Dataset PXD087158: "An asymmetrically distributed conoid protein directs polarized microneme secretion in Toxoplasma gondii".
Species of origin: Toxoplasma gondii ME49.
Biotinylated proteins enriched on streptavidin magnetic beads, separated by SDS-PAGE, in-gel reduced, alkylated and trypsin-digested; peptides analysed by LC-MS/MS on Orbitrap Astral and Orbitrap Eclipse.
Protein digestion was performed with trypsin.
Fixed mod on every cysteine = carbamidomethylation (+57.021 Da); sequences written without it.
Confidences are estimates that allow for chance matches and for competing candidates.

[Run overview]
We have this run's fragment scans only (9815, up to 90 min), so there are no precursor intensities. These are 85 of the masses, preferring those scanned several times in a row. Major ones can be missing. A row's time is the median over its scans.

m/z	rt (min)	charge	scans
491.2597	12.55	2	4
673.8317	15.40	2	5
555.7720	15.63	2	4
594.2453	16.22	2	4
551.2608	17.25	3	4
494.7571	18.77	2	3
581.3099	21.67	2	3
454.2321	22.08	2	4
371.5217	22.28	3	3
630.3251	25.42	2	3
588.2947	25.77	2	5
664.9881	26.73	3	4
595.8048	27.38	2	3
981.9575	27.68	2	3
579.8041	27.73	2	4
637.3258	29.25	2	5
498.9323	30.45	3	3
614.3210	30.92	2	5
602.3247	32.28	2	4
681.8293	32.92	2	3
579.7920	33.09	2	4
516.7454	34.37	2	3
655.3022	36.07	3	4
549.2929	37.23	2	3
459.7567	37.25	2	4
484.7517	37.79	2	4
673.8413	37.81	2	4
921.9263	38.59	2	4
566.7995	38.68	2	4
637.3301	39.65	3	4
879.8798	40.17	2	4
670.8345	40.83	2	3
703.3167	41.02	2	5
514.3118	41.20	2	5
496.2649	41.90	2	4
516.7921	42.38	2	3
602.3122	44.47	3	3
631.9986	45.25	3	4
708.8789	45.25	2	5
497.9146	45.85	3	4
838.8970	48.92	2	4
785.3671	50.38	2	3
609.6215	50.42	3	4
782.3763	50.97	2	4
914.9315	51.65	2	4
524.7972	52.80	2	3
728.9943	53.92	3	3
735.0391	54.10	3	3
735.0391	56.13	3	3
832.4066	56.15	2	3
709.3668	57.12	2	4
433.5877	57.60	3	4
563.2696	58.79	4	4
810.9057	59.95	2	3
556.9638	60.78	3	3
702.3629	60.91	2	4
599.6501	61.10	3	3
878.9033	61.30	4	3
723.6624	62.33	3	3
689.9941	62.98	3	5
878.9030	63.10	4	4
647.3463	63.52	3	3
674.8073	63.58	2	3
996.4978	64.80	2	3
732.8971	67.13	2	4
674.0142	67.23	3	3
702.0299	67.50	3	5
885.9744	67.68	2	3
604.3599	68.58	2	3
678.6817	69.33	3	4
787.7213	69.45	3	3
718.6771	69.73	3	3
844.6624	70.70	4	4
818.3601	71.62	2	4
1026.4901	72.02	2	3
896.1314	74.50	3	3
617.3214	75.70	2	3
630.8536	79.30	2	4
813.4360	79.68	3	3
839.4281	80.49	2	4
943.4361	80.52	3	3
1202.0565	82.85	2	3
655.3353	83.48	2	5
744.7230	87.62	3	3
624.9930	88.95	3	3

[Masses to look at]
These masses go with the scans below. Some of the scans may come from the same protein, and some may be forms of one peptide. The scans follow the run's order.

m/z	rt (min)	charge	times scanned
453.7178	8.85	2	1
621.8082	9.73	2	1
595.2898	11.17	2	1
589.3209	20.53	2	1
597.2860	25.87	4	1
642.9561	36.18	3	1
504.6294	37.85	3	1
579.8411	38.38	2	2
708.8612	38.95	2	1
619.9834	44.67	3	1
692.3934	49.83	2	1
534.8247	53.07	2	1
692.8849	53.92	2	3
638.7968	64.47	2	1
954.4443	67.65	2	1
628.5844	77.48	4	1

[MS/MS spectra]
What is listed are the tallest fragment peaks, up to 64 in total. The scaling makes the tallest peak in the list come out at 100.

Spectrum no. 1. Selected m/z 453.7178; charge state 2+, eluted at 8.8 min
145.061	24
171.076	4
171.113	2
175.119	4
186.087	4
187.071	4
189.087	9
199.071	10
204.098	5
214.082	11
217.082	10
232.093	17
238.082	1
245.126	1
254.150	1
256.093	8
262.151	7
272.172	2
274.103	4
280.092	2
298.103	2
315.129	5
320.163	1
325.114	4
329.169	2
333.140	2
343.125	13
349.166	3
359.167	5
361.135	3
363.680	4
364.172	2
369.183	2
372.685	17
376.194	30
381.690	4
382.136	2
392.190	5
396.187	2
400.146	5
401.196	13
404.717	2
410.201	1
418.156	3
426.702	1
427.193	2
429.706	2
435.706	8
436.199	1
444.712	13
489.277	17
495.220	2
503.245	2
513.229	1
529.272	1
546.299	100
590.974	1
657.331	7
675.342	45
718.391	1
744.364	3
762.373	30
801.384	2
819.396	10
Peptide: SGSEGINSR (firm, 99%)
Protein: Ribosomal protein RPL30 (RPL30, A0A125YGX9)
Assigned peaks:
175.12 → y1+
262.15 → y2+
376.19 → y3+
489.28 → y4+
546.30 → y5+
675.34 → y6+
762.37 → y7+
381.69 → y7++
819.40 → y8+
410.20 → y8++
145.06 → b2+
232.09 → b3+
361.14 → b4+
418.16 → b5+
245.13 → y2-NH3+
359.17 → y3-NH3+
529.27 → y5-NH3+
657.33 → y6-H2O+
329.17 → y6-H2O++
744.36 → y7-H2O+
372.69 → y7-H2O++
801.38 → y8-H2O+
401.20 → y8-H2O++
214.08 → b3-H2O+
343.13 → b4-H2O+
400.15 → b5-H2O+
513.23 → b6-H2O+
204.10 → a3+
333.14 → a4+
444.71 → p-H2O++
171.11 → int(GI)
187.07 → int(EG)
189.09 → int(SE-CO)
199.07 → int(SE-H2O)
217.08 → int(SE)
256.09 → int(GSE-H2O)
274.10 → int(GSE)

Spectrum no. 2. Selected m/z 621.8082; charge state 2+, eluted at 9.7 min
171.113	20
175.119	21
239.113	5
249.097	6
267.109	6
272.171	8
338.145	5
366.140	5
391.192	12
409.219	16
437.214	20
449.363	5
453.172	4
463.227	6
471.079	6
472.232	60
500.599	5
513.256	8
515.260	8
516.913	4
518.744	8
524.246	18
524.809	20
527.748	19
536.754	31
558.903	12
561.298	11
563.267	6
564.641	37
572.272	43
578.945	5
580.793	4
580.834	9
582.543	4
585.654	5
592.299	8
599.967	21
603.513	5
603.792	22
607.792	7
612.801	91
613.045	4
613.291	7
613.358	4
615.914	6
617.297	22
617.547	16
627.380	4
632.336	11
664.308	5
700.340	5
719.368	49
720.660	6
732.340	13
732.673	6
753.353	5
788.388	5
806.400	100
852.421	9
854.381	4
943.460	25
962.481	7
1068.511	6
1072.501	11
Peptide: VAEHSSAAVTDR (firm, 99%)
Protein: GAP45 (TGME49_223940, S8GEQ1)
Assigned peaks:
175.12 → y1+
391.19 → y3+
561.30 → y5+
632.34 → y6+
719.37 → y7+
806.40 → y8+
943.46 → y9+
472.23 → y9++
1072.50 → y10+
536.75 → y10++
572.27 → y11++
171.11 → b2+
437.21 → b4+
524.25 → b5+
753.35 → b8+
852.42 → b9+
788.39 → y8-H2O+
463.23 → y9-H2O++
527.75 → y10-H2O++
563.27 → y11-H2O++
664.31 → b7-H2O+
409.22 → a4+
612.80 → p-H2O++
613.29 → p-NH3++
239.11 → int(EH-CO)
249.10 → int(EH-H2O)
267.11 → int(EH)
338.15 → int(AEH)

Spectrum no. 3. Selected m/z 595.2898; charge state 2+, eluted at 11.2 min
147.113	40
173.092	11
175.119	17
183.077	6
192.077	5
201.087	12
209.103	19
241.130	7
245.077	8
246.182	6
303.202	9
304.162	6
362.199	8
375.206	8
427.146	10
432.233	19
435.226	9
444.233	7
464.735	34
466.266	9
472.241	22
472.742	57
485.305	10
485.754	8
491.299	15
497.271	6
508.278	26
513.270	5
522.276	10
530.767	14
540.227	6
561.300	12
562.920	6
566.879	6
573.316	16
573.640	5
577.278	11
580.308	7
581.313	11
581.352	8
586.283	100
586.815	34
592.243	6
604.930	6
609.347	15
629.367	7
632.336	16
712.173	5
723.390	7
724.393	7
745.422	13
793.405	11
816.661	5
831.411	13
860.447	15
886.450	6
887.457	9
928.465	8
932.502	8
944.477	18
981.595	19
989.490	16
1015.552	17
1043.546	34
Peptide: EAEDLAEKER (firm, 99%)
Protein: GAP45 (TGME49_223940, S8GEQ1)
Assigned peaks:
175.12 → y1+
304.16 → y2+
561.30 → y4+
632.34 → y5+
745.42 → y6+
860.45 → y7+
989.49 → y8+
530.77 → y9++
201.09 → b2+
183.08 → b2-H2O+
427.15 → b4-H2O+
540.23 → b5-H2O+
173.09 → a2+
586.28 → p-H2O++

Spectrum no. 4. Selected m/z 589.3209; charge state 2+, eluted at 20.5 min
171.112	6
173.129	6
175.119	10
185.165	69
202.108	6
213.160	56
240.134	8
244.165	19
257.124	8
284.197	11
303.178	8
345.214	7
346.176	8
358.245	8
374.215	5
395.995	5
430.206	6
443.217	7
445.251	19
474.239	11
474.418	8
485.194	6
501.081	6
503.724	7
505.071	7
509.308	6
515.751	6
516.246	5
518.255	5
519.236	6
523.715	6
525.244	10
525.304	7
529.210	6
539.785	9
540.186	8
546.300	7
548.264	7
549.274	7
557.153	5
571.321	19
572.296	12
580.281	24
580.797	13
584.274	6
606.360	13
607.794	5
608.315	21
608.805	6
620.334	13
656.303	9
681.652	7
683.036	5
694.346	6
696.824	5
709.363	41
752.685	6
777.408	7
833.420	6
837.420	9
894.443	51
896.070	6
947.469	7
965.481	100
Peptide: VLAGQTYAAGAR (firm, 99%)
Protein: Centrosomal protein of 44 kDa (TGME49_313790, S8G2T0)
Assigned peaks:
175.12 → y1+
303.18 → y3+
374.22 → y4+
445.25 → y5+
608.32 → y6+
709.36 → y7+
837.42 → y8+
894.44 → y9+
965.48 → y10+
539.79 → y11++
213.16 → b2+
284.20 → b3+
346.18 → y7-H2O++
947.47 → y10-H2O+
474.24 → y10-H2O++
185.17 → a2+
257.12 → int(AGQ)

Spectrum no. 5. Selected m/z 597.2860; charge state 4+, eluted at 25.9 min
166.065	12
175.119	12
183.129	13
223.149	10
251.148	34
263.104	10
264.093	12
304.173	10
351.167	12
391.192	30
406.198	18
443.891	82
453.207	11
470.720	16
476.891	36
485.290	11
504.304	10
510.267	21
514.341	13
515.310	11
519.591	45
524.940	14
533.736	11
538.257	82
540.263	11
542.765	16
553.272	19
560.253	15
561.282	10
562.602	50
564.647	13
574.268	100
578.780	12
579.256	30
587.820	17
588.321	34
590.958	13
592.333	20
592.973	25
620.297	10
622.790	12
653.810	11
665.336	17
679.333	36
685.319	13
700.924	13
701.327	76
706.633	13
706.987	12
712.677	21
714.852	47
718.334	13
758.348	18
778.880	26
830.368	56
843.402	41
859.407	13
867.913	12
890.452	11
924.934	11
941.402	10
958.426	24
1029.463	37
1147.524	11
Peptide: LHENSASDRHPLAQEYFSER (firm, 99%)
Protein: Photosensitized INA-labeled protein PHIL1 (PHIL1, A0A125YLV0)
Assigned peaks:
175.12 → y1+
391.19 → y3+
538.26 → y4+
701.33 → y5+
351.17 → y5++
830.37 → y6+
958.43 → y7+
1029.46 → y8+
867.91 → y14++
758.35 → y19+++
251.15 → b2+
1147.52 → b10+
574.27 → b10++
622.79 → b11++
679.33 → b12++
714.85 → b13++
778.88 → b14++
519.59 → b14+++
843.40 → b15++
562.60 → b15+++
924.93 → b16++
941.40 → y7-NH3+
859.41 → y14-NH3++
504.30 → int(RHPL)

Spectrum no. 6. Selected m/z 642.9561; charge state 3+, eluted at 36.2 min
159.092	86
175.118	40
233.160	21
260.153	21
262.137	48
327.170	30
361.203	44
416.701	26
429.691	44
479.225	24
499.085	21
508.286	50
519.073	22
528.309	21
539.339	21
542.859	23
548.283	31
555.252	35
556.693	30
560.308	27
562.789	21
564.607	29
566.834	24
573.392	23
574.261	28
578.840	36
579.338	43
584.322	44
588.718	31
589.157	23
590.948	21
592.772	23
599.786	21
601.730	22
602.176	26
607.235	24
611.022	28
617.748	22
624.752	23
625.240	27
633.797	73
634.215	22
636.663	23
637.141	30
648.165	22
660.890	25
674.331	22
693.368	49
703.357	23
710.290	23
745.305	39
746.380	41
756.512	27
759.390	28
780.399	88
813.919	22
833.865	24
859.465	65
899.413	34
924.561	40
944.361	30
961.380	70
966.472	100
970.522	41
Peptide: QRGDCQSEWSNAFVSR (good, 90%)
Protein: Photosensitized INA-labeled protein PHIL1 (PHIL1, A0A125YLV0)
Assigned peaks:
175.12 → y1+
508.29 → y4+
693.37 → y6+
780.40 → y7+
966.47 → y8+
745.31 → b6+
961.38 → b8+
617.75 → b10++
710.29 → b12++
944.36 → b8-NH3+
159.09 → imm. W

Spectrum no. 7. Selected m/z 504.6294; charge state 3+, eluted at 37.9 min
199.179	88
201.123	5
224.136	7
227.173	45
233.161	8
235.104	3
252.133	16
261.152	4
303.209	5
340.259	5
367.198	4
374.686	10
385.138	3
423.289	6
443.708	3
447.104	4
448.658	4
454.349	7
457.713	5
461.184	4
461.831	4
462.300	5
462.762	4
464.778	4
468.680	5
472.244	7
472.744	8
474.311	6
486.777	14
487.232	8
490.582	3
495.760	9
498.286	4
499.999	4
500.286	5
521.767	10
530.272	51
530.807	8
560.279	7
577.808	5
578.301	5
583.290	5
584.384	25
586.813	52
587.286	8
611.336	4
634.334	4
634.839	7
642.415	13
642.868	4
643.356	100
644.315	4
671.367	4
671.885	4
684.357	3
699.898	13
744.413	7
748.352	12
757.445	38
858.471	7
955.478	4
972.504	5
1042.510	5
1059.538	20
Peptide: LIIISNNCPALRK (firm, 99%)
Protein: Ribosomal protein RPL30 (RPL30, A0A125YGX9)
Assigned peaks:
584.38 → y5+
744.41 → y6+
858.47 → y7+
972.50 → y8+
1059.54 → y9+
530.27 → y9++
586.81 → y10++
643.36 → y11++
699.90 → y12++
227.17 → b2+
340.26 → b3+
955.48 → y8-NH3+
1042.51 → y9-NH3+
577.81 → y10-H2O++
578.30 → y10-NH3++
634.84 → y11-NH3++
199.18 → a2+
201.12 → int(IS)

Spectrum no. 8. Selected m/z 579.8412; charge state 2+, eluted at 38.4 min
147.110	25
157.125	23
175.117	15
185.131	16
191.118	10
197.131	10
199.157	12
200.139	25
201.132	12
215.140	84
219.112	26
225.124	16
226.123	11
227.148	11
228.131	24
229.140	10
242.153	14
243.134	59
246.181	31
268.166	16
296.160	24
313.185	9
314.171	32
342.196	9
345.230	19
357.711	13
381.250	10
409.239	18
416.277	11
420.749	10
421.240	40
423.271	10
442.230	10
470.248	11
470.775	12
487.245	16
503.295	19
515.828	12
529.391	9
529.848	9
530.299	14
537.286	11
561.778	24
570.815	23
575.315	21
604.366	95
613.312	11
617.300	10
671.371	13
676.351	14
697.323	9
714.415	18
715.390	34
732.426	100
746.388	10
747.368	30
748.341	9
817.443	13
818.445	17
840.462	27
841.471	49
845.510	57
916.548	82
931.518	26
Peptide: ELALQTSAVVK (firm, 99%)
Protein: RNA helicase (DDX6, A0A125YUU4)
Assigned peaks:
246.18 → y2+
604.37 → y6+
732.43 → y7+
845.51 → y8+
916.55 → y9+
243.13 → b2+
314.17 → b3+
714.42 → y7-H2O+
357.71 → y7-H2O++
225.12 → b2-H2O+
296.16 → b3-H2O+
215.14 → a2+
313.19 → int(ALQ)

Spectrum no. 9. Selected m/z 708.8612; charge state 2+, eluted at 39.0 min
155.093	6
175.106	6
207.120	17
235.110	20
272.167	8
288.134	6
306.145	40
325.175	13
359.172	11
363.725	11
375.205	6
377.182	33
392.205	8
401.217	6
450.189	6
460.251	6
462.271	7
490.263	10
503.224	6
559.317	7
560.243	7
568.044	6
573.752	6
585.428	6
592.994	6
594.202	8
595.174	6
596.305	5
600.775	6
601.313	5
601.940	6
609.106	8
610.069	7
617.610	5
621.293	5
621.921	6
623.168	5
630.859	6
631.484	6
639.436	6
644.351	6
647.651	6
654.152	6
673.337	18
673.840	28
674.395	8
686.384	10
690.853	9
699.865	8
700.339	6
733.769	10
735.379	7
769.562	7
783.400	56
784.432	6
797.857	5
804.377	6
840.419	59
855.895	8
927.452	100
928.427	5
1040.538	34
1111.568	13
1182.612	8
Peptide: SFAALSGPPETSPR (firm, 99%)
Protein: Centrosomal protein of 44 kDa (TGME49_313790, S8G2T0)
Assigned peaks:
460.25 → y4+
783.40 → y7+
392.21 → y7++
840.42 → y8+
927.45 → y9+
1040.54 → y10+
1111.57 → y11+
1182.61 → y12+
235.11 → b2+
306.15 → b3+
377.18 → b4+
490.26 → b5+
288.13 → b3-H2O+
359.17 → b4-H2O+
462.27 → a5+

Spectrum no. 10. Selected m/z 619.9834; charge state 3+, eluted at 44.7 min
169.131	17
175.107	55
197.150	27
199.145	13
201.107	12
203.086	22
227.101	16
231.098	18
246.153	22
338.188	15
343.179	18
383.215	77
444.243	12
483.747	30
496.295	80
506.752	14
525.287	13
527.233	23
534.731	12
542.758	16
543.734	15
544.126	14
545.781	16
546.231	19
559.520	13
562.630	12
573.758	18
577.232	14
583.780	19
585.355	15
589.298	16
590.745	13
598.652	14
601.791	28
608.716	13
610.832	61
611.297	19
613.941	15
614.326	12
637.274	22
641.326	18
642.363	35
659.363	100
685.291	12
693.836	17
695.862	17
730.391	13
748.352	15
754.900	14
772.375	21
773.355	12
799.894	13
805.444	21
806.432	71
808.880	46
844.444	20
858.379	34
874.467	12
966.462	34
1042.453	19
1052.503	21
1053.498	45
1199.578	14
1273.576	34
Peptide: KITELGYSCFYIHAR (firm, 99%)
Protein: RNA helicase (DDX6, A0A125YUU4)
Assigned peaks:
246.15 → y2+
383.22 → y3+
496.30 → y4+
659.36 → y5+
806.43 → y6+
966.46 → y7+
1053.50 → y8+
1273.58 → y10+
693.84 → y11++
808.88 → y13++
585.36 → b5+
805.44 → b7+
1052.50 → b9+
1199.58 → b10+
874.47 → b8-H2O+

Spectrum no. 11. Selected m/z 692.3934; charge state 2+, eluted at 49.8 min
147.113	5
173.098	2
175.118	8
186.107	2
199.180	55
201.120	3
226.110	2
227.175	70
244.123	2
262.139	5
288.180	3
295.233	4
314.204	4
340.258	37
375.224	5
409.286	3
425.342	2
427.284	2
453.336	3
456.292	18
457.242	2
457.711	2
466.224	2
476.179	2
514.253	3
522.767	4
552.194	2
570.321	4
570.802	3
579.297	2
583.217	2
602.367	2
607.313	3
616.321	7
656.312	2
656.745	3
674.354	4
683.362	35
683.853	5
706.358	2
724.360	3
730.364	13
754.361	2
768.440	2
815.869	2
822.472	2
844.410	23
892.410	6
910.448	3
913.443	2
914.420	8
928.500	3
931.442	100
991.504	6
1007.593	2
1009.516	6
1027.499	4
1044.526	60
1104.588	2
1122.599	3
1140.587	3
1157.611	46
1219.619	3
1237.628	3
Against scan 7, this peptide measures about 128.09 Da lighter. Shared peaks include scan 7's b2+ and b3+. Moved by the same mass: that scan's y5+ to 456.29 (y4+ here), y6+ to 616.32 (y5+ here), y7+ to 730.36 (y6+ here), y8+ to 844.41 (y7+ here), y9+ to 931.44 (y8+ here).
Peptide: LIIISNNCPALR (firm, 99%)
Protein: Ribosomal protein RPL30 (RPL30, A0A125YGX9)
Assigned peaks:
175.12 → y1+
456.29 → y4+
616.32 → y5+
730.36 → y6+
844.41 → y7+
931.44 → y8+
466.22 → y8++
1044.53 → y9+
522.77 → y9++
1157.61 → y10+
227.18 → b2+
340.26 → b3+
453.34 → b4+
928.50 → b8+
913.44 → y8-H2O+
914.42 → y8-NH3+
457.71 → y8-NH3++
1027.50 → y9-NH3+
514.25 → y9-NH3++
1140.59 → y10-NH3+
570.80 → y10-NH3++
199.18 → a2+

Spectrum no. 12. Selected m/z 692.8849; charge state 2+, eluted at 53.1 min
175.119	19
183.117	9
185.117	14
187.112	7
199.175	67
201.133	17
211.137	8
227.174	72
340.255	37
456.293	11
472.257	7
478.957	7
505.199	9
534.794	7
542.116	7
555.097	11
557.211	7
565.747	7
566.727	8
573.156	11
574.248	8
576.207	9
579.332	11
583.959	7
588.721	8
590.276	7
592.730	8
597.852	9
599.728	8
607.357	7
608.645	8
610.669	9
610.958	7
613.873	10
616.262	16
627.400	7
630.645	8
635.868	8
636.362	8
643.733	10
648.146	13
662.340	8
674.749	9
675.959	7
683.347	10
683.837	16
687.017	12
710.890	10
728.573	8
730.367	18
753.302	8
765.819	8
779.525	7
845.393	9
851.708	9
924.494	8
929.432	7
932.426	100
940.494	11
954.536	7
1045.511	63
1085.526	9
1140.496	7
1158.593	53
Compared with scan 11, this peptide measures about 0.98 Da heavier. The peaks in common include scan 11's b2+, y1+, y4+ and y6+. Moved by the same mass: scan 11's y7+ to 845.39, y8+ to 932.43, y9+ to 1045.51, y10+ to 1158.59.
Peptide: LIIISN[Deamidated]NCPALR (firm, 98%)
Protein: Ribosomal protein RPL30 (RPL30, A0A125YGX9)
Assigned peaks:
175.12 → y1+
456.29 → y4+
730.37 → y6+
845.39 → y7+
932.43 → y8+
1045.51 → y9+
1158.59 → y10+
227.17 → b2+

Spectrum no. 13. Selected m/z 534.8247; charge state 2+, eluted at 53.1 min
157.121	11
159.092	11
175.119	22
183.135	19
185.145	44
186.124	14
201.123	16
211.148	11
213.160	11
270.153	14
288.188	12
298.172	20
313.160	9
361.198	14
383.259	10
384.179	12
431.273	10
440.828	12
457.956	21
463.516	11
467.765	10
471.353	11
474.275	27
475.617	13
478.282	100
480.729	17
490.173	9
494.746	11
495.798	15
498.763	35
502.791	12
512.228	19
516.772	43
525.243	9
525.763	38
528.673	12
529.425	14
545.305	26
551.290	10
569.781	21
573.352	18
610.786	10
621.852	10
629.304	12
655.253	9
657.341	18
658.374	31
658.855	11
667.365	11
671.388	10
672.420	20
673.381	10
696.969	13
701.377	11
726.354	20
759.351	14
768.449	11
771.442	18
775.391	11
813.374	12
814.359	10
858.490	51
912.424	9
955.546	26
Peptide: IPSLLEIQR (firm, 98%)
Protein: tRNA (Uracil-5-)-methyltransferase (TGME49_250750, A0A125YR98)
Assigned peaks:
175.12 → y1+
545.31 → y4+
858.49 → y7+
955.55 → y8+
478.28 → y8++
211.15 → b2+
298.17 → b3+

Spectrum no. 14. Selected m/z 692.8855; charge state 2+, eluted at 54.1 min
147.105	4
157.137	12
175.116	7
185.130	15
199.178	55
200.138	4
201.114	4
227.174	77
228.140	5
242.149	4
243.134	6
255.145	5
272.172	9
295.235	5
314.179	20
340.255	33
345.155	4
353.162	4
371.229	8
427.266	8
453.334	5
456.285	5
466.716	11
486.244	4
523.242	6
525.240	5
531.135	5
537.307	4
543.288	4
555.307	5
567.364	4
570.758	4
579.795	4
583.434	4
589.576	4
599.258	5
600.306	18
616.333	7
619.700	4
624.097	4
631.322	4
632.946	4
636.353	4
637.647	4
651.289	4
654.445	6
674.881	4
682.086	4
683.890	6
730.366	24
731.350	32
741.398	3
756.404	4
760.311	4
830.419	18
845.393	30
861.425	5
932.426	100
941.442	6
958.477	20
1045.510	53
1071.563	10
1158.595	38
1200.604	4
Same precursor as scan 12. The peaks in common include scan 12's b2+, y1+, y4+, y6+, y7+, y8+, y9+ and y10+.
Peptide: LIIISN[Deamidated]NCPALR (tentative, 60%); alternatively LIIISNN[Deamidated]CPALR (tentative, 40%)
Protein: Ribosomal protein RPL30 (RPL30, A0A125YGX9)
Assigned peaks for the leading candidate:
175.12 → y1+
456.29 → y4+
616.33 → y5+
730.37 → y6+
845.39 → y7+
932.43 → y8+
466.72 → y8++
1045.51 → y9+
1158.60 → y10+
579.80 → y10++
636.35 → y11++
227.17 → b2+
340.26 → b3+
199.18 → a2+
683.89 → p-H2O++
185.13 → int(AL)

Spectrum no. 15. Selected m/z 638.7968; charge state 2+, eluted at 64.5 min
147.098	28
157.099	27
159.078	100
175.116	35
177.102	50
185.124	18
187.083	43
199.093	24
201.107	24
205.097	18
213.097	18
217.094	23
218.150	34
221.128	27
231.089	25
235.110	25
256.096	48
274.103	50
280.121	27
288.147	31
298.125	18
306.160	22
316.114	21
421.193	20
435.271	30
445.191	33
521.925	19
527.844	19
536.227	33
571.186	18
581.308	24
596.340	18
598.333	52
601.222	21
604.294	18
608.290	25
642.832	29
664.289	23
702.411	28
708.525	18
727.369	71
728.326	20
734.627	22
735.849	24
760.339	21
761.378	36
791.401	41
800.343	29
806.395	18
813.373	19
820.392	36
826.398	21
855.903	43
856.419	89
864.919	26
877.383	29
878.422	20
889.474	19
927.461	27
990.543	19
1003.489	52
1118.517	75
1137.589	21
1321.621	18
Peptide: GTDFEEYFLR (firm, 99%)
Protein: RNA helicase (DDX6, A0A125YUU4)
Assigned peaks:
175.12 → y1+
435.27 → y3+
598.33 → y4+
727.37 → y5+
856.42 → y6+
1003.49 → y7+
1118.52 → y8+
159.08 → b2+
274.10 → b3+
581.31 → y4-NH3+
256.10 → b3-H2O+

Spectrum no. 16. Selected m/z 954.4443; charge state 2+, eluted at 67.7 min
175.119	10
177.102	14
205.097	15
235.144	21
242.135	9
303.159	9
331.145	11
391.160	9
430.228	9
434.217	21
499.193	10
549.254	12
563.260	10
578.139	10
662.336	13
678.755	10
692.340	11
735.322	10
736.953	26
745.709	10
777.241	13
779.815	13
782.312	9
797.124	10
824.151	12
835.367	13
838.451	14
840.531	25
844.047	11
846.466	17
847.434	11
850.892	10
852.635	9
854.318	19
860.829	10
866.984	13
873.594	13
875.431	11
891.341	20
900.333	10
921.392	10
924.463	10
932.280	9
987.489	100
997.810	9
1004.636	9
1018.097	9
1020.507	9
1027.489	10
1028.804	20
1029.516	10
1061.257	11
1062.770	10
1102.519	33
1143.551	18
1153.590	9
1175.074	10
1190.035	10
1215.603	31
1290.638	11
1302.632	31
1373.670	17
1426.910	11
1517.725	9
Peptide: GFADGSASLDPLDVEMQR (firm, 99%)
Protein: Centrosomal protein of 44 kDa (TGME49_313790, S8G2T0)
Assigned peaks:
175.12 → y1+
434.22 → y3+
563.26 → y4+
987.49 → y8+
1102.52 → y9+
1215.60 → y10+
1302.63 → y11+
1373.67 → y12+
1517.73 → y14+
205.10 → b2+
391.16 → b4+
921.39 → b10+
177.10 → a2+

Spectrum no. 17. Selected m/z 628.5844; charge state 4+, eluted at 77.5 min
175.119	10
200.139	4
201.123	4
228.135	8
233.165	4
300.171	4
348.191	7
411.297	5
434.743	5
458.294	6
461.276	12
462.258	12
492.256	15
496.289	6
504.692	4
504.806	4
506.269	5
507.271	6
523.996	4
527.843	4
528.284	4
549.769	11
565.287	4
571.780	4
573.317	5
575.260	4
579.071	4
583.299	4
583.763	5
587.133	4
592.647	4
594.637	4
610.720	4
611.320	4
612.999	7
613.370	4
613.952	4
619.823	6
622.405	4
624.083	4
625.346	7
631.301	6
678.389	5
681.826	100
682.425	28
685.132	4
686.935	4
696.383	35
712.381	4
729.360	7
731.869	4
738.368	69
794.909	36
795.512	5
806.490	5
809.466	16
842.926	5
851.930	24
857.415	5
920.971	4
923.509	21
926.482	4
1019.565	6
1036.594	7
Peptide: FGHLGLAINLITYDDRFNLYR (firm, 99%)
Protein: RNA helicase (DDX6, A0A125YUU4)
Assigned peaks:
175.12 → y1+
712.38 → y5+
434.74 → y6++
492.26 → y7++
549.77 → y8++
631.30 → y9++
681.83 → y10++
738.37 → y11++
794.91 → y12++
851.93 → y13++
625.35 → b6+
696.38 → b7+
809.47 → b8+
923.51 → b9+
462.26 → b9++
1036.59 → b10+
729.36 → y11-H2O++
842.93 → y13-H2O++
1019.57 → b10-NH3+
624.08 → p-H2O++++
200.14 → int(IN-CO)
228.14 → int(IN)

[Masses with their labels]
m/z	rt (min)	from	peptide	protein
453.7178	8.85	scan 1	SGSEGINSR	RPL30
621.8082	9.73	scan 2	VAEHSSAAVTDR	GAP45 (S8GEQ1)
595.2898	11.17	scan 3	EAEDLAEKER	GAP45 (S8GEQ1)
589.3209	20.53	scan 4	VLAGQTYAAGAR	Centrosomal protein of 44 kDa (S8G2T0)
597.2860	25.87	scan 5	LHENSASDRHPLAQEYFSER	PHIL1
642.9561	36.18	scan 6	QRGDCQSEWSNAFVSR	PHIL1
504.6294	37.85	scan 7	LIIISNNCPALRK	RPL30
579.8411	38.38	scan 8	ELALQTSAVVK	DDX6
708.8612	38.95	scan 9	SFAALSGPPETSPR	Centrosomal protein of 44 kDa (S8G2T0)
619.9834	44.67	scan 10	KITELGYSCFYIHAR	DDX6
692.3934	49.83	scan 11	LIIISNNCPALR	RPL30
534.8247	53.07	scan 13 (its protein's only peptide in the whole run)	IPSLLEIQR	tRNA (Uracil-5-)-methyltransferase (A0A125YR98) (rests on one peptide)
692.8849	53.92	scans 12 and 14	LIIISN[Deamidated]NCPALR	RPL30
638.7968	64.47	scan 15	GTDFEEYFLR	DDX6
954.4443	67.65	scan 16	GFADGSASLDPLDVEMQR	Centrosomal protein of 44 kDa (S8G2T0)
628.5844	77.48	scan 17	FGHLGLAINLITYDDRFNLYR	DDX6

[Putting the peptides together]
- Scans 1, 7, 11, 12 and 14: 3 peptides of Ribosomal protein RPL30 (RPL30, A0A125YGX9). These scans cover residues 8-16 and 44-56 of its 108 residues.
- Scans 2 and 3: 2 peptides of GAP45 (TGME49_223940, S8GEQ1). These scans cover residues 17-26 and 180-191 of its 245 residues.
- Scans 4, 9 and 16: 3 peptides of Centrosomal protein of 44 kDa (TGME49_313790, S8G2T0). These scans cover residues 423-434, 538-555 and 657-670 of its 853 residues.
- Scans 5 and 6: 2 peptides of Photosensitized INA-labeled protein PHIL1 (PHIL1, A0A125YLV0). These scans cover residues 20-39 and 114-129 of its 165 residues.
- Scans 8, 10, 15 and 17: 4 peptides of RNA helicase (DDX6, A0A125YUU4). These scans cover residues 101-110, 181-191, 358-372 and 433-453 of its 475 residues.